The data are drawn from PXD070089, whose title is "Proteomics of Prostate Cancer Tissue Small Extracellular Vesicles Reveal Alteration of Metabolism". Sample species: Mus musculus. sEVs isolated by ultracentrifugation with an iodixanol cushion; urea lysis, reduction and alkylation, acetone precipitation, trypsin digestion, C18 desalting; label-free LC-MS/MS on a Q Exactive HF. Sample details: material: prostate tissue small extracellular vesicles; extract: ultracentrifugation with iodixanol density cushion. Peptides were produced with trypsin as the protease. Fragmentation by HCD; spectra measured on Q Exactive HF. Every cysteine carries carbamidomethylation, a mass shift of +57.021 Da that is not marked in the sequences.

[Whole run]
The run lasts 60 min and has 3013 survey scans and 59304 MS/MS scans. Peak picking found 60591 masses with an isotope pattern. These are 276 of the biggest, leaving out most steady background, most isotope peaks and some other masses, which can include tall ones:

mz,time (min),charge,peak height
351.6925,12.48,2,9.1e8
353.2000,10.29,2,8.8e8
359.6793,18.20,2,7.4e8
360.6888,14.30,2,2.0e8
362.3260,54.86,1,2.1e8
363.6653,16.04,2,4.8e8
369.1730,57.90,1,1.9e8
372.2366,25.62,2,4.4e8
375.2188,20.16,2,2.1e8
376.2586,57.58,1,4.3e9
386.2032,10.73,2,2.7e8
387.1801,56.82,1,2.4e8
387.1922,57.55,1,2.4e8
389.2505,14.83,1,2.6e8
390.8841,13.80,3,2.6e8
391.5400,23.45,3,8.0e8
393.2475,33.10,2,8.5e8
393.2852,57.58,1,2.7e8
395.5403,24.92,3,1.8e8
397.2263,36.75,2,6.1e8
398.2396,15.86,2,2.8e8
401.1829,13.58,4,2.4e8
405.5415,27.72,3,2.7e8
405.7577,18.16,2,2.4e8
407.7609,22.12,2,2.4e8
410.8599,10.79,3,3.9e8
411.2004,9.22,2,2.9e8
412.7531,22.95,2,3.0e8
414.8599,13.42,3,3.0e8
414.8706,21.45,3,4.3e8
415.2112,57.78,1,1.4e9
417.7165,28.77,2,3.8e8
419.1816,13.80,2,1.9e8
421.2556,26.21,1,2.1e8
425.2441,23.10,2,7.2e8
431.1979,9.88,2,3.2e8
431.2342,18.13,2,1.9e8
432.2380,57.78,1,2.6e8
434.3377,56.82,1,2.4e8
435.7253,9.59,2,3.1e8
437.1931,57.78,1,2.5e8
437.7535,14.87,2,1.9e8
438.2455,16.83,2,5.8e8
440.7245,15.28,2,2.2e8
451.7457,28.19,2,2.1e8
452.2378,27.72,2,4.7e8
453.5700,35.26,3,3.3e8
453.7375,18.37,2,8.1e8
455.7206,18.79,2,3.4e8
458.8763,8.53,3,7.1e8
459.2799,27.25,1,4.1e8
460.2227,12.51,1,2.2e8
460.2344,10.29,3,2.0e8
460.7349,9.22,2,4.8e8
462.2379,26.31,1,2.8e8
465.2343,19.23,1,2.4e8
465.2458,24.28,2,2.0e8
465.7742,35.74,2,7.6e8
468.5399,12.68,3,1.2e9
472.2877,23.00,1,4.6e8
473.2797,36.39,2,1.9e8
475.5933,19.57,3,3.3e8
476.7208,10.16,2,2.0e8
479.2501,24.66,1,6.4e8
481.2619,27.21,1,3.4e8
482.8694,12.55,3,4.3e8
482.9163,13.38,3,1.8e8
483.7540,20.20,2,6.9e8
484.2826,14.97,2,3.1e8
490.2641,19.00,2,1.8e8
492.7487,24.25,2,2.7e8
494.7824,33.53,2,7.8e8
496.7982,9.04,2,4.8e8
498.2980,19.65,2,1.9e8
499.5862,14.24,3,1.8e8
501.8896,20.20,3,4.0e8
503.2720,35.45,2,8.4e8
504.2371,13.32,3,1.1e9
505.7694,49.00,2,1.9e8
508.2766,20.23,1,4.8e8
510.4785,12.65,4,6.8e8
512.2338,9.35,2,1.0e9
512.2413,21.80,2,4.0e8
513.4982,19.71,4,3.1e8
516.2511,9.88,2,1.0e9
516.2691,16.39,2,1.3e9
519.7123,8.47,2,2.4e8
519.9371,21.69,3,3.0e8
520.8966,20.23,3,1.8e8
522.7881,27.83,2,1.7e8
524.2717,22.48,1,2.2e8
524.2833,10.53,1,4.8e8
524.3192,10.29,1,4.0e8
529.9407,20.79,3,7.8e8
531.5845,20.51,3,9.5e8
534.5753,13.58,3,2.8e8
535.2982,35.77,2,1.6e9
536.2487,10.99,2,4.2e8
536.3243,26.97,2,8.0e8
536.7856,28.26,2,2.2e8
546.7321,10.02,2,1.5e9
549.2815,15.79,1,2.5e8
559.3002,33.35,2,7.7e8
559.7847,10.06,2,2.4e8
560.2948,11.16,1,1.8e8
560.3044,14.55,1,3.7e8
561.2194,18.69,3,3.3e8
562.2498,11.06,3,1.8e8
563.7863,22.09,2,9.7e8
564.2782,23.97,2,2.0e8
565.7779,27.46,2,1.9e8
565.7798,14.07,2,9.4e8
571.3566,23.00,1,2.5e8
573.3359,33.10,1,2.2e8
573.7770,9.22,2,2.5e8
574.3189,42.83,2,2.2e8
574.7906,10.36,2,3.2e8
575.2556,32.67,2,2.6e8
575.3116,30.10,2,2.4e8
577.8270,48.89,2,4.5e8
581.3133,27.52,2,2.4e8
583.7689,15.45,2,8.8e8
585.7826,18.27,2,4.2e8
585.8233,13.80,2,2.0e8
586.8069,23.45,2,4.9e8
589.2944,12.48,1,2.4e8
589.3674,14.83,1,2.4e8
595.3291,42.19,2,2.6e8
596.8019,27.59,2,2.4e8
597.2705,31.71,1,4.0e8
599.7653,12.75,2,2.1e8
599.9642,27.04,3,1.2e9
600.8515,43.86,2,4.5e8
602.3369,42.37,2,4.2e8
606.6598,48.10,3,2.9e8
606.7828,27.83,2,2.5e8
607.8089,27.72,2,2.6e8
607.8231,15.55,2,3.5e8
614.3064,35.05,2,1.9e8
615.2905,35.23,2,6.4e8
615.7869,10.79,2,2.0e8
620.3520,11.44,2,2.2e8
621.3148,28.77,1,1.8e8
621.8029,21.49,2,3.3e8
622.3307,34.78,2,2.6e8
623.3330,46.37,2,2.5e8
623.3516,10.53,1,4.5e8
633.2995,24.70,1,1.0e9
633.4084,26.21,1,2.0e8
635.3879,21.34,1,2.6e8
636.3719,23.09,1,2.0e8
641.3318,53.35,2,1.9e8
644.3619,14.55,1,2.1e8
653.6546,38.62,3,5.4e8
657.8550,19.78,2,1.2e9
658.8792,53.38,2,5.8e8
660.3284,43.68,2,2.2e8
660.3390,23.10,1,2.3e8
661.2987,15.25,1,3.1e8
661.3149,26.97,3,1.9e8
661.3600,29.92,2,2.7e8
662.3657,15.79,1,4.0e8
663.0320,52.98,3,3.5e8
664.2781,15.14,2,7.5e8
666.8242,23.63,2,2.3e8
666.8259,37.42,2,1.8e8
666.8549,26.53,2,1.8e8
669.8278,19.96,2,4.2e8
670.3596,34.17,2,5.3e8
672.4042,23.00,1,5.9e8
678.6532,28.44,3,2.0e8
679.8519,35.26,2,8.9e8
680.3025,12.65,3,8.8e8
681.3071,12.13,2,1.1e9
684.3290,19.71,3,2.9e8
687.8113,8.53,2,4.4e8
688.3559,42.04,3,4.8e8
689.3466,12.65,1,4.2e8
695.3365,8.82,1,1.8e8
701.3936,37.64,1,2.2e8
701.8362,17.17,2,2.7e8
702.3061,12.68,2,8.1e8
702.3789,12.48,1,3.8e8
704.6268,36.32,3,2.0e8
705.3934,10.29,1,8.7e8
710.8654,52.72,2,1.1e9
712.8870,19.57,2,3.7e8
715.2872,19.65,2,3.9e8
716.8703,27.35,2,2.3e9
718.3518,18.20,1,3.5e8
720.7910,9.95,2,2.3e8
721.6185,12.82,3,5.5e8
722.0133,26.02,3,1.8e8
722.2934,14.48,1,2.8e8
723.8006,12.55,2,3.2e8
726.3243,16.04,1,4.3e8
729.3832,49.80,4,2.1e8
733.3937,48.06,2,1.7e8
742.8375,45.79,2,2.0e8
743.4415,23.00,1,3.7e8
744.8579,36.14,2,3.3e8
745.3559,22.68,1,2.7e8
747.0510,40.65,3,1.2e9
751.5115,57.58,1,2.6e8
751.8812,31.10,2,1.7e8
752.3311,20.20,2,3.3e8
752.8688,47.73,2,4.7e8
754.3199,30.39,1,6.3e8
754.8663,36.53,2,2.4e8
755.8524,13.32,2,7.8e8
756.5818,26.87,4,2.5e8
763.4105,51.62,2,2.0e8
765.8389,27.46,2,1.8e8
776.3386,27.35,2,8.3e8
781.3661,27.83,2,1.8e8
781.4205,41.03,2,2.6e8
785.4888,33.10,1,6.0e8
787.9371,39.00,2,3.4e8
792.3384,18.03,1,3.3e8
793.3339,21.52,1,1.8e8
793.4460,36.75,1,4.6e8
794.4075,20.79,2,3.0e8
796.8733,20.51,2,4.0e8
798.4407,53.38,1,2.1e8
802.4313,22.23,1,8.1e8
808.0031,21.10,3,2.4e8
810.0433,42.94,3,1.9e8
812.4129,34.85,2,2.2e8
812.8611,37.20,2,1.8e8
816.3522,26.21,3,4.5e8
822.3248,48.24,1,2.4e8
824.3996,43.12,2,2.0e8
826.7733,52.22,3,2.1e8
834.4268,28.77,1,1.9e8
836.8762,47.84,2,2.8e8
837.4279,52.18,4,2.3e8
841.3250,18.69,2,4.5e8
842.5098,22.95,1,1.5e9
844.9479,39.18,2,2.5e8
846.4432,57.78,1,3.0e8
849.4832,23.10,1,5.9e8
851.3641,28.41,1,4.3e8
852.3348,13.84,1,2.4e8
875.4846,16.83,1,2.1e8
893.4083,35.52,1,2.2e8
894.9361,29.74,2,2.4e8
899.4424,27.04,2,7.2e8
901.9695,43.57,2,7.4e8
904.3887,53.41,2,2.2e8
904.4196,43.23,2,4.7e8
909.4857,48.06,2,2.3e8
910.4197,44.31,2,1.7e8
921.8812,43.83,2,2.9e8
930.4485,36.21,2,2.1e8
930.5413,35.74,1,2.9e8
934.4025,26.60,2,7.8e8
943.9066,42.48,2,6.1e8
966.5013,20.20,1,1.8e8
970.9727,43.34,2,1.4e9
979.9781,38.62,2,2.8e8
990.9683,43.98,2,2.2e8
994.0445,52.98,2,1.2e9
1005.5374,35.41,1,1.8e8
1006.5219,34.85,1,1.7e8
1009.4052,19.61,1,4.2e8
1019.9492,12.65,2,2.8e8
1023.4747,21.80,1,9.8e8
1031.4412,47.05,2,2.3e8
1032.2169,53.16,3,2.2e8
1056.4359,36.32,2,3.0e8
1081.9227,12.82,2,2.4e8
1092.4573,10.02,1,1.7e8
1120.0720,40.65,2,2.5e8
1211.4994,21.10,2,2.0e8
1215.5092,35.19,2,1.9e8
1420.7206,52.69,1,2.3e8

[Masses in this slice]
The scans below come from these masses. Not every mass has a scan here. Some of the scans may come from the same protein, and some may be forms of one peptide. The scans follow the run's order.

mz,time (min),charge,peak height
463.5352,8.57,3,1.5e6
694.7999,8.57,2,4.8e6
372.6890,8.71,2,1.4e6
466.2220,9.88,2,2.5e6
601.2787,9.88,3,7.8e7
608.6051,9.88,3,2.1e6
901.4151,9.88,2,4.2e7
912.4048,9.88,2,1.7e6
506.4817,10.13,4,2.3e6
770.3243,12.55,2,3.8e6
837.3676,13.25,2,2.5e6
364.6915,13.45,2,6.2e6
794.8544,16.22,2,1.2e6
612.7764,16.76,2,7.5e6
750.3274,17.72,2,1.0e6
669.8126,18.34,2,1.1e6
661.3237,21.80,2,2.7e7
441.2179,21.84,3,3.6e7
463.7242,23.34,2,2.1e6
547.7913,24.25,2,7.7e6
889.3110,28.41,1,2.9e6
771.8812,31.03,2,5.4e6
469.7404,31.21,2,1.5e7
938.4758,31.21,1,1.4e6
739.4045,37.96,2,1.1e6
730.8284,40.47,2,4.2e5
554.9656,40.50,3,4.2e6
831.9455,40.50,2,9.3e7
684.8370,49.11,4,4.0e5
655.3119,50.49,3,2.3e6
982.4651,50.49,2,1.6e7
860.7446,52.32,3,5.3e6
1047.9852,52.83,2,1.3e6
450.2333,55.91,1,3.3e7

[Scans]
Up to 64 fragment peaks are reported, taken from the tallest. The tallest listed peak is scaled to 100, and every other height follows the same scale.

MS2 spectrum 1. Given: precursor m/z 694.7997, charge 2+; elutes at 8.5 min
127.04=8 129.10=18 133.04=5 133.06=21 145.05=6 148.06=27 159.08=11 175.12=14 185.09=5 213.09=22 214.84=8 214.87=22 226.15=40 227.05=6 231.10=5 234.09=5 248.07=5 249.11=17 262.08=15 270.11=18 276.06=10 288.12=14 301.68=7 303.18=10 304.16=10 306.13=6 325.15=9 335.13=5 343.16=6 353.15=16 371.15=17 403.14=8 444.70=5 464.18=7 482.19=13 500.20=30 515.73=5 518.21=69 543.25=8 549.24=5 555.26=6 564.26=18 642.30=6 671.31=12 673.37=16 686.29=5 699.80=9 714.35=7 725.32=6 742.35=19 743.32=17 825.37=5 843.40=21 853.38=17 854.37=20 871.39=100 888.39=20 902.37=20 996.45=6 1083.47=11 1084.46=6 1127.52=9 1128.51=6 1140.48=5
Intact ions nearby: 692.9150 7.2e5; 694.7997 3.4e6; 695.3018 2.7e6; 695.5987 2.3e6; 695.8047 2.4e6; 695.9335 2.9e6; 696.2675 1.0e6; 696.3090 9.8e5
Potential peptides:
1. QREEQAEPDGTE [firm]
Protein: Myosin-4 (Myh4, Q5SX39) (or a close relative)
Peak assignments: 148.06 y1; 159.08 int. GT; 185.09 int. PD-CO; 213.09 int. PD; 231.10 y2-H2O; 249.11 y2; 270.11 int. PDG; 288.12 y3-H2O; 306.13 y3; 371.15 int. PDGT; 403.14 y4-H2O; 500.20 y5-H2O; 518.21 y5; 543.25 b4; 671.31 b5; 686.29 parent-NH3++; 714.35 a6; 725.32 b6-NH3; 742.35 b6; 843.40 a7; 853.38 b7-H2O; 871.39 b7; 1083.47 b9

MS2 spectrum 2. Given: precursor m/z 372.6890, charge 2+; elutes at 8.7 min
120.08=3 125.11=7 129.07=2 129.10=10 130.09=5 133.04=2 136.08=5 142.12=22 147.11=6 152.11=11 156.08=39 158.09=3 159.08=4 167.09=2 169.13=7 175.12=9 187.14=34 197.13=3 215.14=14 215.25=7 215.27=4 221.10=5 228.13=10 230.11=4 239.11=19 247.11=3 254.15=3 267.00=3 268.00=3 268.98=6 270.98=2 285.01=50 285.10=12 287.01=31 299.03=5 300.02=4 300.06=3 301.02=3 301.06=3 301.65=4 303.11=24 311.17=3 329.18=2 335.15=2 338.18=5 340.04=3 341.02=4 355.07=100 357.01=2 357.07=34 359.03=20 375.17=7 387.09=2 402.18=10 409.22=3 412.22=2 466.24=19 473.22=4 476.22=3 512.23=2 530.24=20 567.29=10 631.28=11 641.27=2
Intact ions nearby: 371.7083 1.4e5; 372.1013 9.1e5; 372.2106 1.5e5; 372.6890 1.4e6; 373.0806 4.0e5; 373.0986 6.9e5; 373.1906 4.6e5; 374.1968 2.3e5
Potential peptides:
1. LTGAVM(ox)H [firm]
Protein: Myosin-4 (Myh4, Q5SX39) (or a close relative)
Peak assignments: 156.08 y1; 187.14 a2; 197.13 b2-H2O; 215.14 b2; 228.13 int. GAV; 230.11 int. TGA; 239.11 y2-CH4SO; 254.15 b3-H2O; 285.10 y2-H2O; 303.11 y2; 329.18 int. TGAV; 338.18 y3-CH4SO; 375.17 int. GAVM(ox); 402.18 y3; 409.22 y4-CH4SO; 466.24 y5-CH4SO; 473.22 y4; 530.24 y5; 567.29 y6-CH4SO; 631.28 y6

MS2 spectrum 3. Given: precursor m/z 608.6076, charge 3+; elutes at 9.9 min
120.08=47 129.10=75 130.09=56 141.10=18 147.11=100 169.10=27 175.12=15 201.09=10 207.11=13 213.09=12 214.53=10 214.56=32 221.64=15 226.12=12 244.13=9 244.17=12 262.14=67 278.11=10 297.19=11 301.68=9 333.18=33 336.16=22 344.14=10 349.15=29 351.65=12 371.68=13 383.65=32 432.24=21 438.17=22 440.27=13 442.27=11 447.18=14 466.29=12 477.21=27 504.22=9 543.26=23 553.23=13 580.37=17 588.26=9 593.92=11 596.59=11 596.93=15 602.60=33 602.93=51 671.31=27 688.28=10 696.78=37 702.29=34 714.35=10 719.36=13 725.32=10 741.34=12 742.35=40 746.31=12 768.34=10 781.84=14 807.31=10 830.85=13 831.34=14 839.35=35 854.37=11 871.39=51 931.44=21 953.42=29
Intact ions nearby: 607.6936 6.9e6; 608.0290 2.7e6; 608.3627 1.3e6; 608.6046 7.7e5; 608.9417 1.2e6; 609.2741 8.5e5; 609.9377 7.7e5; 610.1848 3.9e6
Relative to scan 1, the neutral mass is about 435.22 Da heavier. Recurring here: scan 1's b4, b5 and b6.
Potential peptides:
1. QREEQAEPDGTEVADK + a sodium ion in place of a proton (+21.982 Da) (site open) [good]
Protein: Myosin-4 (Myh4, Q5SX39) (or a close relative)
Peak assignments: 129.10 y1-H2O; 130.09 y1-NH3; 147.11 y1; 213.09 int. PD; 244.13 y2-H2O; 262.14 y2; 333.18 y3; 336.16 b5++; 371.68 b6++; 432.24 y4; 447.18 b7++; 543.26 b4; 553.23 b9++; 602.60 parent-H2O+++; 602.93 parent-NH3+++; 671.31 b5; 688.28 b12-NH3++; 696.78 b12++; 714.35 a6; 719.36 y7; 725.32 b6-NH3; 742.35 b6; 746.31 b13++; 781.84 b14++; 839.35 b15++; 931.44 y9

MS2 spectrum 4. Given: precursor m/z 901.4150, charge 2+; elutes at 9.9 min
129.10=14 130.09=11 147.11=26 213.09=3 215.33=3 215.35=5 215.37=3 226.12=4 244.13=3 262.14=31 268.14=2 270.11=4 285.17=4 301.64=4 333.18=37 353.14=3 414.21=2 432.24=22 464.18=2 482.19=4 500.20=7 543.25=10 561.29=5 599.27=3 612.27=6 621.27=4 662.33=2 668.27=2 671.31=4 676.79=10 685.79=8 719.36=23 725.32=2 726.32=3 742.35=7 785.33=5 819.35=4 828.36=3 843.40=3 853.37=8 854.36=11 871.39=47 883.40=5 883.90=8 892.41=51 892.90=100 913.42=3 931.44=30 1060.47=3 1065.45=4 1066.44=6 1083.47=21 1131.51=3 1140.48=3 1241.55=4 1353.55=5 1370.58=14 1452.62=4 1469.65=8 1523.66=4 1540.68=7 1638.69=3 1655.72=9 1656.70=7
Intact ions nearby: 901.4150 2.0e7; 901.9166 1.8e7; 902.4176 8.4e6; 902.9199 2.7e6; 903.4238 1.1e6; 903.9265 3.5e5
Against scan 3, the neutral mass is about 21.99 Da lighter. The peaks in common include that scan's b5, b6, y1, y2, y3, y4, y7 and y9. Moved by the same mass, divided by the ion's charge: that scan's b12++ to 685.79, b15++ to 828.36.
Potential peptides:
1. QREEQAEPDGTEVADK [firm]
Protein: Myosin-4 (Myh4, Q5SX39) (or a close relative)
Peak assignments: 129.10 y1-H2O; 130.09 y1-NH3; 147.11 y1; 213.09 int. PD; 244.13 y2-H2O; 262.14 y2; 268.14 b2-NH3; 270.11 int. PDG; 285.17 b2; 333.18 y3; 414.21 b3; 432.24 y4; 500.20 int. PDGTE; 543.25 b4; 561.29 y5; 599.27 int. PDGTEV; 612.27 b11-H2O++; 621.27 b11++; 662.33 y6; 671.31 b5; 676.79 b12-H2O++; 685.79 b12++; 719.36 y7; 725.32 b6-NH3; 726.32 b13-H2O++; 742.35 b6; 819.35 b15-H2O++; 828.36 b15++; 843.40 a7; 853.37 b7-H2O; 854.36 b7-NH3; 871.39 b7; 892.41 parent-H2O++; 892.90 parent-NH3++; 913.42 y9-H2O; 931.44 y9; 1060.47 y10; 1065.45 b9-H2O; 1066.44 b9-NH3; 1083.47 b9; 1131.51 y11; 1140.48 b10; 1241.55 b11; 1353.55 b12-NH3; 1370.58 b12; 1452.62 b13-NH3; 1469.65 b13; 1523.66 b14-NH3; 1540.68 b14; 1638.69 b15-NH3; 1655.72 b15

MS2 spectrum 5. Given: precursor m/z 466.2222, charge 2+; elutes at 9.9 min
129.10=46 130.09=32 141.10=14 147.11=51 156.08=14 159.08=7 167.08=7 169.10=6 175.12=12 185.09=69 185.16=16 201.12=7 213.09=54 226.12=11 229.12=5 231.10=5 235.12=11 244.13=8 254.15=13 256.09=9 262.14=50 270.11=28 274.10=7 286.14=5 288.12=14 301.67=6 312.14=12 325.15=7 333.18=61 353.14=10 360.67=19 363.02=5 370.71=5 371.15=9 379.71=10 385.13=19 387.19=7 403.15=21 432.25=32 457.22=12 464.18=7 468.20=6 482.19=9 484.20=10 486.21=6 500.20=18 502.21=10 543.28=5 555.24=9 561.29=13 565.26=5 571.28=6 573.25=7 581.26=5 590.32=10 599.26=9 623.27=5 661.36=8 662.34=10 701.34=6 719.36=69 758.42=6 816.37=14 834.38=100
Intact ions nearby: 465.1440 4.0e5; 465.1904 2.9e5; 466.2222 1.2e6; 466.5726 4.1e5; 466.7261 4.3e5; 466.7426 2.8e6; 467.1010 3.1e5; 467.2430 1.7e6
Relative to scan 4, this peptide measures about 870.39 Da lighter. The two peak together, so the shorter may have broken off the longer in the ion source. The peaks in common include that scan's y1, y2, y3, y4, y5, y6 and y7. Moved by the same mass: scan 4's b9 to 213.09 (b2 here), b11 to 371.15 (b4 here), b12 to 500.20 (b5 here), b13 to 599.26 (b6 here).
Potential peptides:
1. PDGTEVADK [firm]
Protein: Myosin-4 (Myh4, Q5SX39) (or a close relative)
Peak assignments: 129.10 y1-H2O; 130.09 y1-NH3; 147.11 y1; 159.08 int. GT; 185.09 a2; 201.12 int. EV-CO; 213.09 b2; 229.12 int. EV; 231.10 int. TE; 244.13 y2-H2O; 256.09 int. DGT-H2O; 262.14 y2; 270.11 b3; 274.10 int. DGT; 286.14 int. VAD; 288.12 int. GTE; 333.18 y3; 353.14 b4-H2O; 371.15 b4; 387.19 int. GTEV; 403.15 int. DGTE; 432.25 y4; 457.22 parent-H2O++; 482.19 b5-H2O; 500.20 b5; 543.28 y5-H2O; 561.29 y5; 581.26 b6-H2O; 599.26 b6; 662.34 y6; 701.34 y7-H2O; 719.36 y7; 816.37 y8-H2O; 834.38 y8

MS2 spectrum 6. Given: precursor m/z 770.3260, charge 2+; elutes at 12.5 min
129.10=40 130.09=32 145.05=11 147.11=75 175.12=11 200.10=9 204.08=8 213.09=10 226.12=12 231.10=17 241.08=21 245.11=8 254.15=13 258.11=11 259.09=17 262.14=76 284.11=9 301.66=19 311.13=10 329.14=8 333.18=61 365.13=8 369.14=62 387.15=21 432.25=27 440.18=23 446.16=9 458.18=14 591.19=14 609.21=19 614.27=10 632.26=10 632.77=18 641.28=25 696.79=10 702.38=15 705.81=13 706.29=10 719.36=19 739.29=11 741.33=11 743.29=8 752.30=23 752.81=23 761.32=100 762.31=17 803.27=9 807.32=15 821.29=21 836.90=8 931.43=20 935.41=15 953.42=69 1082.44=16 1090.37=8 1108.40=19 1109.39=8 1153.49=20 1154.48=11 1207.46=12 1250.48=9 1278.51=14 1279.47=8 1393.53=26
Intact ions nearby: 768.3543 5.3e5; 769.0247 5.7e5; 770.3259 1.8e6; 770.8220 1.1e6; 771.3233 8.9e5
Relative to scan 3, the neutral mass is about 284.16 Da lighter. Recurring here: that scan's y1, y2, y3, y4 and y7. Shifted by that mass: scan 3's b4 to 259.09 (b2 here), b5 to 387.15 (b3 here), b6 to 458.18 (b4 here).
Potential peptides:
1. EEQAEPDGTEVADK + a sodium ion in place of a proton (+21.982 Da) (site open) [good]
Protein: Myosin-4 (Myh4, Q5SX39) (or a close relative)
Peak assignments: 129.10 y1-H2O; 130.09 y1-NH3; 147.11 y1; 200.10 int. QA; 231.10 a2; 241.08 b2-H2O; 245.11 y2-NH3; 258.11 int. EQ; 259.09 b2; 262.14 y2; 311.13 int. EQA-H2O; 329.14 int. EQA; 333.18 y3; 369.14 b3-H2O; 387.15 b3; 432.25 y4; 440.18 b4-H2O; 458.18 b4; 632.77 y12-NH3++; 641.28 y12++; 696.79 y13-H2O++; 705.81 y13++; 719.36 y7; 761.32 parent-H2O++; 821.29 b7; 935.41 y9-H2O; 953.42 y9; 1082.44 y10; 1108.40 b10; 1153.49 y11; 1207.46 b11; 1278.51 b12; 1393.53 b13

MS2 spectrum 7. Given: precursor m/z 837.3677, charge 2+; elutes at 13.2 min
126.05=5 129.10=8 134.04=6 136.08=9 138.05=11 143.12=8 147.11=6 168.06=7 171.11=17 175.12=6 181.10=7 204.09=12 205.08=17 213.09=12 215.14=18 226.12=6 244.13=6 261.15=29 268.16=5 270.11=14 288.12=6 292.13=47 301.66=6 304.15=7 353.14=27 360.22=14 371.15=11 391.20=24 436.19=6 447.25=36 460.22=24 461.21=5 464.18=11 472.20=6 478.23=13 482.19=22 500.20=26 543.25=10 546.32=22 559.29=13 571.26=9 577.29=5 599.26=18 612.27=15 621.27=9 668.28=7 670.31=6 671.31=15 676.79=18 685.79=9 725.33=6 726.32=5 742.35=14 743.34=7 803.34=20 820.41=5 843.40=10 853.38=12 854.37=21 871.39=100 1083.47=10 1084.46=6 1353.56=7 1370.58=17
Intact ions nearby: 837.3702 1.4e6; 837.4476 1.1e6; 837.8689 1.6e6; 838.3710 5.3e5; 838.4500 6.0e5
Against scan 4, the neutral mass is about 128.09 Da lighter. The peaks in common include scan 4's b4, b5, b6, b7, b9, b11++, b12 and b12++. Shifted by that mass: that scan's y2 to 134.04 (y1 here), y3 to 205.08 (y2 here), y4 to 304.15 (y3 here), y9 to 803.34 (y8 here).
Potential peptides:
1. QREEQAEPDGTEVAD [firm]
Protein: Myosin-4 (Myh4, Q5SX39) (or a close relative)
Peak assignments: 134.04 y1; 205.08 y2; 270.11 int. PDG; 288.12 int. GTE; 304.15 y3; 371.15 int. PDGT; 500.20 int. PDGTE; 543.25 b4; 599.26 int. PDGTEV; 612.27 b11-H2O++; 621.27 b11++; 671.31 b5; 676.79 b12-H2O++; 685.79 b12++; 726.32 b13-H2O++; 742.35 b6; 803.34 y8; 843.40 a7; 853.38 b7-H2O; 854.37 b7-NH3; 871.39 b7; 1083.47 b9; 1353.56 b12-NH3; 1370.58 b12

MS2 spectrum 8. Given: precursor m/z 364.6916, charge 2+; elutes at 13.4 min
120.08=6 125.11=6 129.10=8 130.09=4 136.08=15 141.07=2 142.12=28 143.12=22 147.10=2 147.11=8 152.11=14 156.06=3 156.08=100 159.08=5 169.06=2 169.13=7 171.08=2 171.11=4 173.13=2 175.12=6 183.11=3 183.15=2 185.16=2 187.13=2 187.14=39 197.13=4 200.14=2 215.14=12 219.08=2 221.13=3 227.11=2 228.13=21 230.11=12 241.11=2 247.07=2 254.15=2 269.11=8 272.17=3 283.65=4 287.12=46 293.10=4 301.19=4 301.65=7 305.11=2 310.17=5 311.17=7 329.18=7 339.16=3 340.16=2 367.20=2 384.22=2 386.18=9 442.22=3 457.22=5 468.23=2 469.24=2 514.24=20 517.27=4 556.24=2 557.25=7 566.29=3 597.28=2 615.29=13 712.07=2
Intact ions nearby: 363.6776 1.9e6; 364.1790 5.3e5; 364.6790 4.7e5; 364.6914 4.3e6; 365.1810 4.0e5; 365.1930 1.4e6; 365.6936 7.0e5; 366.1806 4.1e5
Compared with scan 2, the neutral mass is about 15.99 Da lighter. The peaks in common include scan 2's b2 and y1. Shifted by that mass: scan 2's y2 to 287.12, y3 to 386.18, y4 to 457.22, y5 to 514.24, y6 to 615.29.
Potential peptides:
1. LTGAVMH [firm]
Protein: Myosin-4 (Myh4, Q5SX39) (or a close relative)
Peak assignments: 141.07 int. TG-H2O; 143.12 int. AV-CO; 156.08 y1; 159.08 int. TG; 171.11 int. AV; 187.14 a2; 197.13 b2-H2O; 215.14 b2; 228.13 int. GAV; 230.11 int. TGA; 254.15 b3-H2O; 269.11 y2-H2O; 287.12 y2; 329.18 int. TGAV; 386.18 y3; 457.22 y4; 514.24 y5; 597.28 y6-H2O; 615.29 y6

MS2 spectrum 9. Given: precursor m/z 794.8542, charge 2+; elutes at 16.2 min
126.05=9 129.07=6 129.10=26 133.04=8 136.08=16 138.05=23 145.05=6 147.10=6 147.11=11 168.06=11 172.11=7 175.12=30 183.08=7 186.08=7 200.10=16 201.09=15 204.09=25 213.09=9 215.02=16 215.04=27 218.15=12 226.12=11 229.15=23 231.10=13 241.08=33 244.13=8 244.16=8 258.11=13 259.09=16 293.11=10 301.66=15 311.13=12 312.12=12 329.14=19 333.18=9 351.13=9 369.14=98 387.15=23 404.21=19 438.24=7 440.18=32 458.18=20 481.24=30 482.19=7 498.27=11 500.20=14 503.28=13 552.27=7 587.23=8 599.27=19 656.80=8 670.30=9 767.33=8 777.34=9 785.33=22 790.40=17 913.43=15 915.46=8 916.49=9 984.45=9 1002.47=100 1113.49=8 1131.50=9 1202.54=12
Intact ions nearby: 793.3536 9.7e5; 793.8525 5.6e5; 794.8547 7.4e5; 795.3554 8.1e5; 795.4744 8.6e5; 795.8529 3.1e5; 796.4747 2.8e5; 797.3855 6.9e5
Compared with scan 6, the neutral mass is about 49.06 Da heavier. Shared peaks include scan 6's b2, b3 and b4. Moved by the same mass: scan 6's y9 to 1002.47 (y10 here), y10 to 1131.50 (y11 here), y11 to 1202.54 (y12 here).
Potential peptides:
1. EEQAEPDGTEVADKA [firm]
Protein: Myosin-4 (Myh4, Q5SX39) (or a close relative)
Peak assignments: 172.11 int. QA-CO; 183.08 int. AE-H2O; 200.10 int. QA; 201.09 int. AE; 213.09 int. PD; 218.15 y2; 231.10 a2; 241.08 b2-H2O; 244.13 int. DK; 258.11 int. EQ; 259.09 b2; 311.13 int. EQA-H2O; 329.14 int. EQA; 333.18 y3; 369.14 b3-H2O; 387.15 b3; 404.21 y4; 440.18 b4-H2O; 458.18 b4; 500.20 int. PDGTE; 503.28 y5; 587.23 b5; 599.27 int. PDGTEV; 656.80 y13-H2O++; 790.40 y8; 984.45 y10-H2O; 1002.47 y10; 1113.49 y11-H2O; 1131.50 y11; 1202.54 y12

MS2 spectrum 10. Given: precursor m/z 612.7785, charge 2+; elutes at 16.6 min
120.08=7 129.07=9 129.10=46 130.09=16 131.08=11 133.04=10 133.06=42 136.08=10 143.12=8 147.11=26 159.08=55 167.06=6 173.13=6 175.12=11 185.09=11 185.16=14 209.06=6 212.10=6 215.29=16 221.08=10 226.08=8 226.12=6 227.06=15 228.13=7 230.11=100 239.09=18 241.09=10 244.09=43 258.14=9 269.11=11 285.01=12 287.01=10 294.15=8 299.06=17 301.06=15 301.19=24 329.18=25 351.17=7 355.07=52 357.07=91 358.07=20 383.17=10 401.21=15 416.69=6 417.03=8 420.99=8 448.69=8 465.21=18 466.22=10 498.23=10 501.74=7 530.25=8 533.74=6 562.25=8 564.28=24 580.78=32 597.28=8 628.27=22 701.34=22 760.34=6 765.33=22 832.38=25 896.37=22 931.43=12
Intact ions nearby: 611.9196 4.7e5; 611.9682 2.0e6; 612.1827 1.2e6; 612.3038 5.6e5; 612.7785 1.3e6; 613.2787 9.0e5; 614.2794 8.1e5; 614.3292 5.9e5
Potential peptides:
1. TGAVMHYGNM(ox)K [firm]
Protein: Myosin-4 (Myh4, Q5SX39) (or a close relative)
Peak assignments: 129.10 y1-H2O; 130.09 y1-NH3; 131.08 a2; 136.08 imm. Y; 147.11 y1; 159.08 b2; 212.10 b3-H2O; 228.13 int. GAV; 230.11 b3; 294.15 y2; 301.19 a4; 329.18 b4; 351.17 y6-CH4SO++; 383.17 y6++; 401.21 y4-CH4SO; 416.69 y7-CH4SO++; 448.69 y7++; 465.21 y4; 466.22 y8-CH4SO++; 498.23 y8++; 501.74 y9-CH4SO++; 530.25 y10-CH4SO++; 533.74 y9++; 562.25 y10++; 564.28 y5-CH4SO; 580.78 parent-CH4SO++; 597.28 b6; 628.27 y5; 701.34 y6-CH4SO; 760.34 b7; 765.33 y6; 832.38 y7-CH4SO; 896.37 y7

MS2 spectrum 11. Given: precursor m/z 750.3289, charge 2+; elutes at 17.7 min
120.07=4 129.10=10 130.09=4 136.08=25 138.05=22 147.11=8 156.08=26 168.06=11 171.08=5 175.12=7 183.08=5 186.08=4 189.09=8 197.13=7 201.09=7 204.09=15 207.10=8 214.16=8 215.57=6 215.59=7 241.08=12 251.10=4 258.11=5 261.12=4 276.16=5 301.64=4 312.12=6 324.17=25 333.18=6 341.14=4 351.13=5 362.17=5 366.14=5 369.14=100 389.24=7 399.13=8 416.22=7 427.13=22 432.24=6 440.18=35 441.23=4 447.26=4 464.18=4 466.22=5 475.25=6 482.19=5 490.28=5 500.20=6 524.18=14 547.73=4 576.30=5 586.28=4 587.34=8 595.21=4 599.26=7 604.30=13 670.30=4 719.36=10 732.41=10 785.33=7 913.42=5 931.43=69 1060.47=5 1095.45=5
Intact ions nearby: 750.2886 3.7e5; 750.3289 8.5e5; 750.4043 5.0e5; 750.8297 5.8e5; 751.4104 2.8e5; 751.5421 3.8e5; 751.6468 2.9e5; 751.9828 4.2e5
Potential peptides:
1. EE(-h2o)QAEPDGTEVADK [tentative]
2. E(-h2o)EQAEPDGTEVADK [tentative]
Protein: Myosin-4 (Myh4, Q5SX39) (or a close relative)
Peak assignments under the best match: 129.10 y1-H2O; 130.09 y1-NH3; 147.11 y1; 241.08 b2; 333.18 y3; 341.14 a3; 351.13 b3-H2O; 369.14 b3; 432.24 y4; 440.18 b4; 466.22 y9++; 500.20 int. PDGTE; 599.26 int. PDGTEV; 719.36 y7; 913.42 y9-H2O; 931.43 y9; 1060.47 y10

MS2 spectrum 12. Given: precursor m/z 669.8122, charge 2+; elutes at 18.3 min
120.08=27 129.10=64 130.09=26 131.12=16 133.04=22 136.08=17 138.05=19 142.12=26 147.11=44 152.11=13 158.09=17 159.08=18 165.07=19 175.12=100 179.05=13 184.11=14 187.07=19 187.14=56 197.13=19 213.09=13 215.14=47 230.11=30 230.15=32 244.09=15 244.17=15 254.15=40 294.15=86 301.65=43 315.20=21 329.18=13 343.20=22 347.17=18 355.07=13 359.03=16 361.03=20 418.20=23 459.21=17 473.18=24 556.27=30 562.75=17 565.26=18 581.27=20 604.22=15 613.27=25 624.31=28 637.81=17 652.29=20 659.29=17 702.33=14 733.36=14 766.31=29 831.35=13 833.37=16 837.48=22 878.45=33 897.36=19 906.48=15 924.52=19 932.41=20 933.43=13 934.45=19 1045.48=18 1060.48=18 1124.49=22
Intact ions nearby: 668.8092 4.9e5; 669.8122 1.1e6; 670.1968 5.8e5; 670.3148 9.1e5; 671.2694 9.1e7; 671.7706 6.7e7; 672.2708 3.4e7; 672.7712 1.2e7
Relative to scan 2, this peptide measures about 594.25 Da heavier. Recurring here: that scan's b2. Moved by the same mass: scan 2's y2 to 897.36 (y7 here), y5 to 1124.49 (y10 here).
Potential peptides:
1. LTGAVMHYGN(deam)M(ox)K [firm]
Protein: Myosin-4 (Myh4, Q5SX39) (or a close relative)
Peak assignments: 129.10 y1-H2O; 130.09 y1-NH3; 136.08 imm. Y; 147.11 y1; 187.14 a2; 197.13 b2-H2O; 215.14 b2; 230.11 int. TGA; 230.15 y2-CH4SO; 244.17 a3; 254.15 b3-H2O; 294.15 y2; 315.20 a4; 329.18 int. TGAV; 343.20 b4; 473.18 int. HYGN(deam); 562.75 y10++; 565.26 y5-CH4SO; 581.27 y11-CH4SO++; 613.27 y11++; 637.81 parent-CH4SO++; 766.31 y6; 897.36 y7; 1045.48 b10; 1124.49 y10

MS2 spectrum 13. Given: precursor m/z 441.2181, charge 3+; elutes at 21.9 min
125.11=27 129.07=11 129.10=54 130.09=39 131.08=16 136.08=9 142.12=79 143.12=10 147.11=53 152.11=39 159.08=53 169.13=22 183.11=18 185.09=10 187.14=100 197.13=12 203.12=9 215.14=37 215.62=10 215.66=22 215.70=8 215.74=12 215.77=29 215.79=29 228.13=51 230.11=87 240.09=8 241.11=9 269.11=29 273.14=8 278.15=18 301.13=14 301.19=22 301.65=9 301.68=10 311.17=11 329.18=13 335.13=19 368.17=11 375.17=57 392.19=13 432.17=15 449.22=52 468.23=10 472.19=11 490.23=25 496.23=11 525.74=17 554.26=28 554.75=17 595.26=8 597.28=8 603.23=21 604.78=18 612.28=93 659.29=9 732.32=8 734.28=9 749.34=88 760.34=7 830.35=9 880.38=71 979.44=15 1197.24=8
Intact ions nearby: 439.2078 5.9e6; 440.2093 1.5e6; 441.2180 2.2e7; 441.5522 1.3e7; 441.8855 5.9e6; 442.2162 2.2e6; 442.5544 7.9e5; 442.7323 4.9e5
Against scan 8, the neutral mass is about 593.26 Da heavier. Shared peaks include that scan's b2. Shifted by that mass: scan 8's y1 to 749.34 (y6 here), y2 to 880.38 (y7 here), y3 to 979.44 (y8 here).
Potential peptides:
1. LTGAVMHYGNMK [firm]
Protein: Myosin-4 (Myh4, Q5SX39) (or a close relative)
Peak assignments: 129.07 int. GA; 129.10 y1-H2O; 130.09 y1-NH3; 131.08 int. TG-CO; 136.08 imm. Y; 147.11 y1; 159.08 int. TG; 187.14 a2; 197.13 b2-H2O; 215.14 b2; 228.13 int. GAV; 230.11 int. TGA; 241.11 int. MH-CO; 269.11 int. MH; 273.14 int. HY-CO; 278.15 y2; 301.13 int. HY; 329.18 int. TGAV; 335.13 int. YGN; 368.17 int. VMH; 375.17 y6++; 392.19 y3; 432.17 int. MHY; 449.22 y4; 472.19 int. HYGN; 490.23 y8++; 525.74 y9++; 554.26 y10++; 604.78 y11++; 612.28 y5; 732.32 y6-NH3; 749.34 y6; 880.38 y7; 979.44 y8

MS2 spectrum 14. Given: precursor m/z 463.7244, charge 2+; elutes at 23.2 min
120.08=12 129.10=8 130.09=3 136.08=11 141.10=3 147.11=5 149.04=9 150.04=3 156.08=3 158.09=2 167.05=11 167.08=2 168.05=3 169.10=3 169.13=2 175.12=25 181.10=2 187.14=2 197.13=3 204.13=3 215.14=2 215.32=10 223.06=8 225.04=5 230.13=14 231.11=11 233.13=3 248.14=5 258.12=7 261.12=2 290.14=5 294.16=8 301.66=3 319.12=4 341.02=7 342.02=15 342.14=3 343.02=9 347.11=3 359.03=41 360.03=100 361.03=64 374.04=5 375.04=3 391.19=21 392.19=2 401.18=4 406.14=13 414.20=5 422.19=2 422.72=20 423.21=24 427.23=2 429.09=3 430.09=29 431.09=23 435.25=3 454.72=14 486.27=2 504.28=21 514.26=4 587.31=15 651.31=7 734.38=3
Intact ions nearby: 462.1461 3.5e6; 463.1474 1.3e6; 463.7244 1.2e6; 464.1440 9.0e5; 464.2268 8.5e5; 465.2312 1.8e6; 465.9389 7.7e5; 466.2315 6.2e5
Potential peptides:
1. QFM(ox)LTDR [firm]
Protein: Myosin-4 (Myh4, Q5SX39) (or a close relative)
Peak assignments: 120.08 imm. F; 158.09 y1-NH3; 175.12 y1; 248.14 a2; 258.12 b2-H2O; 290.14 y2; 391.19 y3; 406.14 b3-NH3; 454.72 parent-H2O++; 486.27 y4-H2O; 504.28 y4; 587.31 y5-CH4SO; 651.31 y5; 734.38 y6-CH4SO

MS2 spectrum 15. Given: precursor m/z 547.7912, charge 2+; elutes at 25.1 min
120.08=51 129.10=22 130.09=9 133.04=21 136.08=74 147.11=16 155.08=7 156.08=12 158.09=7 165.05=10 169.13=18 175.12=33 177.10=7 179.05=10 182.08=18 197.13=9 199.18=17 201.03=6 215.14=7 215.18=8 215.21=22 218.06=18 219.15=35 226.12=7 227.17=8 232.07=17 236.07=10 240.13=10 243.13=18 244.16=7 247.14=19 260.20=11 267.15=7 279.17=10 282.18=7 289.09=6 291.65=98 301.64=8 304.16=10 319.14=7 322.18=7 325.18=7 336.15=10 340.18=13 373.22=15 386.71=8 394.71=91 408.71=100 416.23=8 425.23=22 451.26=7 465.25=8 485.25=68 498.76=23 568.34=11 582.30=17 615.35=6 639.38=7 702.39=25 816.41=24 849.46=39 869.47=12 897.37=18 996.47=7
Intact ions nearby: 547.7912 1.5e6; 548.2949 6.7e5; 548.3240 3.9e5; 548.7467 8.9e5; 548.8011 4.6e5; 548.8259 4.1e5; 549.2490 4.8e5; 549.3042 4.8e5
Potential peptides:
1. RQEAPPHIF [good]
Protein: Myosin-4 (Myh4, Q5SX39) (or a close relative)
Peak assignments: 120.08 imm. F; 243.13 b4++; 279.17 y2; 291.65 b5++; 340.18 b6++; 408.71 b7++; 416.23 y3; 465.25 b8++; 485.25 b4; 582.30 b5; 816.41 b7

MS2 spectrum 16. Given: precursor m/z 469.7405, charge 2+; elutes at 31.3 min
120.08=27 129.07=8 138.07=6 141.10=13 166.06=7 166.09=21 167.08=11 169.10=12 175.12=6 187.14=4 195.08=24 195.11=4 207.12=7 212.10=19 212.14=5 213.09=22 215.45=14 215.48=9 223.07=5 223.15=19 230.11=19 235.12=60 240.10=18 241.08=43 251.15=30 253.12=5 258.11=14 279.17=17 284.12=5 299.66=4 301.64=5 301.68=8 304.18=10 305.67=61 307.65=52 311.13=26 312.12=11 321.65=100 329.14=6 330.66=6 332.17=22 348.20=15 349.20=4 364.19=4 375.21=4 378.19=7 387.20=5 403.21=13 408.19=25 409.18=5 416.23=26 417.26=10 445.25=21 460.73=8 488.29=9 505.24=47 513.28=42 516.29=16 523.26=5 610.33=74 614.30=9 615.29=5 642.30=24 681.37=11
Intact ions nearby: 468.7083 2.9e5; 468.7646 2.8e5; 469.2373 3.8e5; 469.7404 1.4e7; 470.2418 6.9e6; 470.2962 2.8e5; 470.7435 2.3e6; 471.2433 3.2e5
Relative to scan 15, the neutral mass is about 156.10 Da lighter. The peaks in common include that scan's y2 and y3. Shifted by that mass, divided by the ion's charge: that scan's b4 to 329.14 (b3 here), b7++ to 330.66 (b6++ here), b8++ to 387.20 (b7++ here).
Potential peptides:
1. QEAPPHIF [firm]
Protein: Myosin-4 (Myh4, Q5SX39) (or a close relative)
Peak assignments: 120.08 imm. F; 141.10 int. AP-CO; 166.09 y1; 169.10 int. AP; 195.11 int. PP; 207.12 int. PH-CO; 223.15 int. HI-CO; 230.11 a2; 235.12 int. PH; 240.10 b2-H2O; 241.08 b2-NH3; 251.15 int. HI; 258.11 b2; 279.17 y2; 305.67 y5++; 311.13 b3-H2O; 312.12 b3-NH3; 321.65 b6-H2O++; 329.14 b3; 330.66 b6++; 332.17 int. PPH; 348.20 int. PHI; 378.19 b7-H2O++; 387.20 b7++; 403.21 int. APPH; 408.19 b4-H2O; 416.23 y3; 445.25 int. PPHI; 460.73 parent-H2O++; 505.24 b5-H2O; 513.28 y4; 610.33 y5; 642.30 b6-H2O; 681.37 y6

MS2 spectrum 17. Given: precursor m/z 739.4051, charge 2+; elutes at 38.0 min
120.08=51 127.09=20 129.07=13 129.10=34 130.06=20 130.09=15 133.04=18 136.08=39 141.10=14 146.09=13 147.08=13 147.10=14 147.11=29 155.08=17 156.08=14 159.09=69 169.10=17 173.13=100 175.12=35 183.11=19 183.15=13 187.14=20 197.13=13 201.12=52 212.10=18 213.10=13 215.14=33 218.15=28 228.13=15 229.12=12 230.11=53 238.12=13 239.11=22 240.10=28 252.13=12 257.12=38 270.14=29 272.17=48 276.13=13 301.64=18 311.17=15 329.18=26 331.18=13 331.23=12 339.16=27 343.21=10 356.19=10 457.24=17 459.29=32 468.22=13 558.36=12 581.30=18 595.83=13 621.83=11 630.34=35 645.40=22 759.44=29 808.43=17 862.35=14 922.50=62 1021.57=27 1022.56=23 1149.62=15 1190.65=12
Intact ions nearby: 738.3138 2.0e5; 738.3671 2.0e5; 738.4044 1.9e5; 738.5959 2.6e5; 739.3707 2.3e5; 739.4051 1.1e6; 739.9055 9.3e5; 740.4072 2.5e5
Potential peptides:
1. TVQQVYNSVGALAK [firm]
Protein: Myosin-4 (Myh4, Q5SX39) (or a close relative)
Peak assignments: 129.10 y1-H2O; 130.09 y1-NH3; 136.08 imm. Y; 147.11 y1; 173.13 a2; 183.11 b2-H2O; 201.12 b2; 218.15 y2; 228.13 int. VGA; 311.17 b3-H2O; 329.18 b3; 331.23 y3; 356.19 int. VQQ; 457.24 b4; 459.29 y5; 558.36 y6; 630.34 y12-H2O++; 645.40 y7; 759.44 y8; 922.50 y9; 1021.57 y10; 1149.62 y11

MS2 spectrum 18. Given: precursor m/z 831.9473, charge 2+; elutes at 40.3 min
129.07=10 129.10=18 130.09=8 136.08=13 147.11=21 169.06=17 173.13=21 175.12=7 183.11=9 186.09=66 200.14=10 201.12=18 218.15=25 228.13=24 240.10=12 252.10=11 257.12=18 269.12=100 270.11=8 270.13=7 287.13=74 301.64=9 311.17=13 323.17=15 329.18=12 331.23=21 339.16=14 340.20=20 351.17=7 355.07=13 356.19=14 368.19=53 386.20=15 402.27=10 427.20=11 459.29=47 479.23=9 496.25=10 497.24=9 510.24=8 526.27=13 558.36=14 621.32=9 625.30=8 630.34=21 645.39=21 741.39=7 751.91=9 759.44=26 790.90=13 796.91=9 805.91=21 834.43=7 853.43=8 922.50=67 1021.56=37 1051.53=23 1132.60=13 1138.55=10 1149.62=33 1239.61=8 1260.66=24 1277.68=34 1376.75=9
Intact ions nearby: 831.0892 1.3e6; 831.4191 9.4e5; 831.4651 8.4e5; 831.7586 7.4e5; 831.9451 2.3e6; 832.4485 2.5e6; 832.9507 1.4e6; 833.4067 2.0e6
Relative to scan 17, the neutral mass is about 185.08 Da heavier. Shared peaks include scan 17's y3, y5, y6, y7, y8, y9, y10 and y11. Moved by the same mass: scan 17's b2 to 386.20 (b4 here).
Potential peptides:
1. GQTVQQVYNSVGALAK [firm]
Protein: Myosin-4 (Myh4, Q5SX39) (or a close relative)
Peak assignments: 129.07 int. GA; 129.10 y1-H2O; 130.09 y1-NH3; 136.08 imm. Y; 147.11 y1; 169.06 b2-NH3; 186.09 b2; 200.14 y2-H2O; 201.12 y2-NH3; 218.15 y2; 228.13 int. VQ; 257.12 int. QQ; 269.12 b3-H2O; 270.11 b3-NH3; 287.13 b3; 311.17 int. QTV-H2O; 329.18 int. QTV; 331.23 y3; 356.19 int. VQQ; 368.19 b4-H2O; 386.20 b4; 402.27 y4; 459.29 y5; 496.25 b5-H2O; 558.36 y6; 625.30 b6-NH3; 630.34 y12-H2O++; 645.39 y7; 741.39 b7; 759.44 y8; 922.50 y9; 1021.56 y10; 1132.60 y11-NH3; 1149.62 y11; 1260.66 y12-NH3; 1277.68 y12; 1376.75 y13

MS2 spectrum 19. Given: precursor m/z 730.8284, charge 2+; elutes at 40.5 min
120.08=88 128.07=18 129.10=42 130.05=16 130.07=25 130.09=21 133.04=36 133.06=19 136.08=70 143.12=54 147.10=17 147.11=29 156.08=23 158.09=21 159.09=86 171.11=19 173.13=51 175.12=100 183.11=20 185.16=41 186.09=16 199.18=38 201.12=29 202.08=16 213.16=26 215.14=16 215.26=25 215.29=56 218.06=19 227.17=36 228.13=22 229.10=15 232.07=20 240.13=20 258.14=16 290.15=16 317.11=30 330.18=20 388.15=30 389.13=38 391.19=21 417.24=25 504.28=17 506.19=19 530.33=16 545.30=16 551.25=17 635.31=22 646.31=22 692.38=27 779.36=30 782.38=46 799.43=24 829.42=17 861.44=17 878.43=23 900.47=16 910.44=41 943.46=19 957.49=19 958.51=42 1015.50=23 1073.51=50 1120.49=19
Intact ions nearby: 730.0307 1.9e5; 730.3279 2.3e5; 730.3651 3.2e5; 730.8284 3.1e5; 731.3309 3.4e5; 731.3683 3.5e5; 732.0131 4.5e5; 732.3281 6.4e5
Relative to scan 14, the neutral mass is about 534.21 Da heavier. Shared peaks include that scan's y1, y2, y3 and y4.
Potential peptides:
1. SDNAYQFMLTDR [firm]
Protein: Myosin-4 (Myh4, Q5SX39) (or a close relative)
Peak assignments: 120.08 imm. F; 136.08 imm. Y; 158.09 y1-NH3; 175.12 y1; 290.15 y2; 317.11 b3; 388.15 b4; 391.19 y3; 504.28 y4; 635.31 y5; 782.38 y6; 910.44 y7; 1073.51 y8

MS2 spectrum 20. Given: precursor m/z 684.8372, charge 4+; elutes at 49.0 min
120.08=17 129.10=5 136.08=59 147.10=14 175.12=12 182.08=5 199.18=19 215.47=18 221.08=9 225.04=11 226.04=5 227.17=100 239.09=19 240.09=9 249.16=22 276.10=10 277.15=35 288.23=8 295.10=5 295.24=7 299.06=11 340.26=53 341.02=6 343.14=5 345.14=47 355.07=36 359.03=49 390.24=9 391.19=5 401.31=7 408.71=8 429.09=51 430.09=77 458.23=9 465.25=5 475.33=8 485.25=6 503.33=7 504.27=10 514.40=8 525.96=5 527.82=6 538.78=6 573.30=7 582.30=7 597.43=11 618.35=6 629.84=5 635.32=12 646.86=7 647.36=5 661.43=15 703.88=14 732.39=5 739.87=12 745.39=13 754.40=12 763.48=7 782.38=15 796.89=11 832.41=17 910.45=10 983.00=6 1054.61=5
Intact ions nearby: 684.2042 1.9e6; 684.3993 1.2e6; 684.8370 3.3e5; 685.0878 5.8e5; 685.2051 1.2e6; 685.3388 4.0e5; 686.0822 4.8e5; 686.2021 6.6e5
Compared with scan 19, the neutral mass is about 1275.68 Da heavier. The peaks in common include scan 19's y1, y3, y4, y5, y6 and y7.
Potential peptides:
1. RQEAPPHIFSISDNAYQFMLTDR [firm]
Protein: Myosin-4 (Myh4, Q5SX39) (or a close relative)
Peak assignments: 120.08 imm. F; 136.08 imm. Y; 175.12 y1; 391.19 y3; 408.71 b7++; 465.25 b8++; 485.25 b4; 504.27 y4; 538.78 b9++; 573.30 b10-H2O++; 582.30 b5; 629.84 b11-H2O++; 635.32 y5; 739.87 b13++; 782.38 y6; 796.89 b14++; 832.41 b15++; 910.45 y7

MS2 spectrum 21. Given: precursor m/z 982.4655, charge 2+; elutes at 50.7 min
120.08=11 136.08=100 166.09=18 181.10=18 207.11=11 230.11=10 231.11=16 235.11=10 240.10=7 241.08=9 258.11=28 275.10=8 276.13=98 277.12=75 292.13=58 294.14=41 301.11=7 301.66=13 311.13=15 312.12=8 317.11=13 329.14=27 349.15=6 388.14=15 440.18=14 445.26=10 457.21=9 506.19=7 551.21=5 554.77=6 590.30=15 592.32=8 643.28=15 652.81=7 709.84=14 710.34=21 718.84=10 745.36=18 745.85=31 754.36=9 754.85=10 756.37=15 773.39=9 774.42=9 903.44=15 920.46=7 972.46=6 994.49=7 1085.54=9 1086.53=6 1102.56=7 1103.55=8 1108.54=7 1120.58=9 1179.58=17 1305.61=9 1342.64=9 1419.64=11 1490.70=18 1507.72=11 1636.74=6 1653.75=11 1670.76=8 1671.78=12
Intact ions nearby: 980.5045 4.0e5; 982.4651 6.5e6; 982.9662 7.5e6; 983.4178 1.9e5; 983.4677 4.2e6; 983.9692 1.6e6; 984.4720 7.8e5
Relative to scan 16, the neutral mass is about 1025.45 Da heavier. Recurring here: that scan's b2, b3 and y1.
Potential peptides:
1. QEAPPHIFSISDNAYQF [firm]
Protein: Myosin-4 (Myh4, Q5SX39) (or a close relative)
Peak assignments: 120.08 imm. F; 136.08 imm. Y; 166.09 y1; 207.11 int. FS-CO; 230.11 a2; 235.11 int. FS; 240.10 b2-H2O; 241.08 b2-NH3; 258.11 b2; 276.13 y2-H2O; 277.12 y2-NH3; 292.13 int. YQ; 294.14 y2; 301.11 int. DNA; 311.13 b3-H2O; 312.12 b3-NH3; 317.11 int. SDN; 329.14 b3; 349.15 int. NAY; 388.14 int. SDNA; 440.18 y3-NH3; 445.26 int. PPHI; 457.21 y3; 592.32 int. PPHIF; 643.28 b6-NH3; 652.81 b12-H2O++; 709.84 b13-H2O++; 710.34 b13-NH3++; 718.84 b13++; 745.36 b14-H2O++; 745.85 b14-NH3++; 754.36 b14++; 756.37 b7-NH3; 773.39 b7; 903.44 b8-NH3; 920.46 b8; 1102.56 b10-H2O; 1103.55 b10-NH3; 1120.58 b10; 1305.61 b12-NH3; 1419.64 b13-NH3; 1490.70 b14-NH3; 1507.72 b14; 1653.75 b15-NH3; 1670.76 b15

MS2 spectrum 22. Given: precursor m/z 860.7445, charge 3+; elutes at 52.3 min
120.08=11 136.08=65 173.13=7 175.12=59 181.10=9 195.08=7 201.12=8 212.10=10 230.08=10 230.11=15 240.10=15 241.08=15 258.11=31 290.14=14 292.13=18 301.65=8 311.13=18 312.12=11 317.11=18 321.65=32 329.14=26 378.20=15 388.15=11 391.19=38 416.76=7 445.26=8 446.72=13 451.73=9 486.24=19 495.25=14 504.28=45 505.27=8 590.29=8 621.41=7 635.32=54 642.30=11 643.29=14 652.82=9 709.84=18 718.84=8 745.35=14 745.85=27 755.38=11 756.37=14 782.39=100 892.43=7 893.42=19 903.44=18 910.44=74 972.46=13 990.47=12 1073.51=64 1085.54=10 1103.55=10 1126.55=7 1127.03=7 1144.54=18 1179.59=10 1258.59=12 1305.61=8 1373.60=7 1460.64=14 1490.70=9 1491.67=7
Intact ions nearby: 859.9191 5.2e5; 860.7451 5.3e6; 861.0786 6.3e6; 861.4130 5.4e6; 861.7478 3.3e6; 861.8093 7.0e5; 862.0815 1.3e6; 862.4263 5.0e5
Against scan 20, the neutral mass is about 156.11 Da lighter. Recurring here: scan 20's y1, y3, y4, y5, y6 and y7. Moved by the same mass, divided by the ion's charge: that scan's b4 to 329.14 (b3 here), b14++ to 718.84 (b13++ here).
Potential peptides:
1. QEAPPHIFSISDNAYQFMLTDR [firm]
Protein: Myosin-4 (Myh4, Q5SX39) (or a close relative)
Peak assignments: 120.08 imm. F; 136.08 imm. Y; 173.13 int. SI-CO; 175.12 y1; 201.12 int. SI; 230.08 int. DN; 230.11 a2; 240.10 b2-H2O; 241.08 b2-NH3; 258.11 b2; 290.14 y2; 292.13 int. YQ; 311.13 b3-H2O; 312.12 b3-NH3; 317.11 int. SDN; 321.65 b6-H2O++; 329.14 b3; 378.20 b7-H2O++; 388.15 int. SDNA; 391.19 y3; 445.26 int. PPHI; 446.72 y7-H2O++; 451.73 b8-H2O++; 495.25 b9-H2O++; 504.28 y4; 635.32 y5; 642.30 b6-H2O; 643.29 b6-NH3; 652.82 b12-H2O++; 709.84 b13-H2O++; 718.84 b13++; 745.35 b14-H2O++; 745.85 b14-NH3++; 755.38 b7-H2O; 756.37 b7-NH3; 782.39 y6; 892.43 y7-H2O; 893.42 y7-NH3; 903.44 b8-NH3; 910.44 y7; 990.47 b9-NH3; 1073.51 y8; 1103.55 b10-NH3; 1126.55 y19++; 1144.54 y9; 1258.59 y10; 1305.61 b12-NH3; 1373.60 y11; 1460.64 y12; 1490.70 b14-NH3

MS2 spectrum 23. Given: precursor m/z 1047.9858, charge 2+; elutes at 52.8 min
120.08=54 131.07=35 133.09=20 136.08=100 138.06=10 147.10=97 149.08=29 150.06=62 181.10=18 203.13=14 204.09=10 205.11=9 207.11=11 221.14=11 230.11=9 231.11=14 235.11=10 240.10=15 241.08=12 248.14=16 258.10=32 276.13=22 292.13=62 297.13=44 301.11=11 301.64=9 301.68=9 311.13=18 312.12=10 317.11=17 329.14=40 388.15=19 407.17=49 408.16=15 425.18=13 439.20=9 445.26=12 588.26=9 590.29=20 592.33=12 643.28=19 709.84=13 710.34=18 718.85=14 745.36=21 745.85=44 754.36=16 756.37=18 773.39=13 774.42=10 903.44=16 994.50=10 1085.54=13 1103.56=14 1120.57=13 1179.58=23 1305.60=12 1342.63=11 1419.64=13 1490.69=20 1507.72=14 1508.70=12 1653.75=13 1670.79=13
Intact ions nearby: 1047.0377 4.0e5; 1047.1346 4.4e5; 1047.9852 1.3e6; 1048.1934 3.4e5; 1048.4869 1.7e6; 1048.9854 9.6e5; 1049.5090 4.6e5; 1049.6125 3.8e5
Relative to scan 21, the neutral mass is about 131.04 Da heavier. Shared peaks include that scan's b2, b3, b7, b10, b13++, b14, b14++ and b15. Shifted by that mass: that scan's y1 to 297.13 (y2 here), y2 to 425.18 (y3 here).
Potential peptides:
1. QEAPPHIFSISDNAYQFM [firm]
Protein: Myosin-4 (Myh4, Q5SX39) (or a close relative)
Peak assignments: 120.08 imm. F; 136.08 imm. Y; 150.06 y1; 207.11 int. FS-CO; 230.11 a2; 235.11 int. FS; 240.10 b2-H2O; 241.08 b2-NH3; 248.14 int. QF-CO; 258.10 b2; 276.13 int. QF; 292.13 int. YQ; 297.13 y2; 301.11 int. DNA; 311.13 b3-H2O; 312.12 b3-NH3; 317.11 int. SDN; 329.14 b3; 388.15 int. SDNA; 407.17 y3-H2O; 408.16 y3-NH3; 425.18 y3; 445.26 int. PPHI; 592.33 int. PPHIF; 643.28 b6-NH3; 709.84 b13-H2O++; 710.34 b13-NH3++; 718.85 b13++; 745.36 b14-H2O++; 745.85 b14-NH3++; 754.36 b14++; 756.37 b7-NH3; 773.39 b7; 903.44 b8-NH3; 1103.56 b10-NH3; 1120.57 b10; 1305.60 b12-NH3; 1419.64 b13-NH3; 1490.69 b14-NH3; 1507.72 b14; 1653.75 b15-NH3; 1670.79 b15

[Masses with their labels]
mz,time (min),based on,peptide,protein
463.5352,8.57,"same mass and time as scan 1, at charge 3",QREEQAEPDGTE,Myh4 (or a close relative)
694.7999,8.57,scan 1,QREEQAEPDGTE,Myh4 (or a close relative)
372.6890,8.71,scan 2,LTGAVM(ox)H,Myh4 (or a close relative)
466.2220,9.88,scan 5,PDGTEVADK,Myh4 (or a close relative)
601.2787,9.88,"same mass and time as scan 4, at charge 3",QREEQAEPDGTEVADK,Myh4 (or a close relative)
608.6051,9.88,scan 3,QREEQAEPDGTEVADK with a sodium ion in place of a proton (+21.982 Da); the site is not settled,Myh4 (or a close relative)
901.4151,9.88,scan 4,QREEQAEPDGTEVADK,Myh4 (or a close relative)
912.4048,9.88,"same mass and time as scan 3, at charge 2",QREEQAEPDGTEVADK with a sodium ion in place of a proton (+21.982 Da); the site is not settled,Myh4 (or a close relative)
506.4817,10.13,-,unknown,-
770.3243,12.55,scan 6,EEQAEPDGTEVADK with a sodium ion in place of a proton (+21.982 Da) (unlocalised),Myh4 (or a close relative)
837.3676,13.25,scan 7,QREEQAEPDGTEVAD,Myh4 (or a close relative)
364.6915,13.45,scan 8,LTGAVMH,Myh4 (or a close relative)
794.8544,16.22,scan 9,EEQAEPDGTEVADKA,Myh4 (or a close relative)
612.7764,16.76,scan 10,TGAVMHYGNM(ox)K,Myh4 (or a close relative)
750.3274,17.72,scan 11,EE(-h2o)QAEPDGTEVADK (site uncertain),Myh4 (or a close relative)
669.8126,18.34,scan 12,LTGAVMHYGN(deam)M(ox)K,Myh4 (or a close relative)
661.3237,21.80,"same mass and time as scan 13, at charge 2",LTGAVMHYGNMK,Myh4 (or a close relative)
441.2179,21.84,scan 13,LTGAVMHYGNMK,Myh4 (or a close relative)
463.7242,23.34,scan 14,QFM(ox)LTDR,Myh4 (or a close relative)
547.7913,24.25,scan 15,RQEAPPHIF,Myh4 (or a close relative)
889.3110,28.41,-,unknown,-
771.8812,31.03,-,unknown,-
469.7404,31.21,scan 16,QEAPPHIF,Myh4 (or a close relative)
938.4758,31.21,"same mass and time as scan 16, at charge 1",QEAPPHIF,Myh4 (or a close relative)
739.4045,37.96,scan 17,TVQQVYNSVGALAK,Myh4 (or a close relative)
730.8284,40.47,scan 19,SDNAYQFMLTDR,Myh4 (or a close relative)
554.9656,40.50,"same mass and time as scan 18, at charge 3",GQTVQQVYNSVGALAK,Myh4 (or a close relative)
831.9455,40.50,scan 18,GQTVQQVYNSVGALAK,Myh4 (or a close relative)
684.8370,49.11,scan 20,RQEAPPHIFSISDNAYQFMLTDR,Myh4 (or a close relative)
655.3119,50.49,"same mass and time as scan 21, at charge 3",QEAPPHIFSISDNAYQF,Myh4 (or a close relative)
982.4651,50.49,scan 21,QEAPPHIFSISDNAYQF,Myh4 (or a close relative)
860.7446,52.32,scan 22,QEAPPHIFSISDNAYQFMLTDR,Myh4 (or a close relative)
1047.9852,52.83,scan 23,QEAPPHIFSISDNAYQFM,Myh4 (or a close relative)
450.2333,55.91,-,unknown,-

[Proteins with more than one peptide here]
- Scans 1, 2, 3, 4, 5, 6, 7, 8, 9, 10, 11, 12, 13, 14, 15, 16, 17, 18, 19, 20, 21, 22 and 23: 19 peptides of Myosin-4 (Myh4, Q5SX39). These scans cover residues 148-170, 355-366, 371-387 and 417-432 of its 1939 residues. Each could also come from a close relative.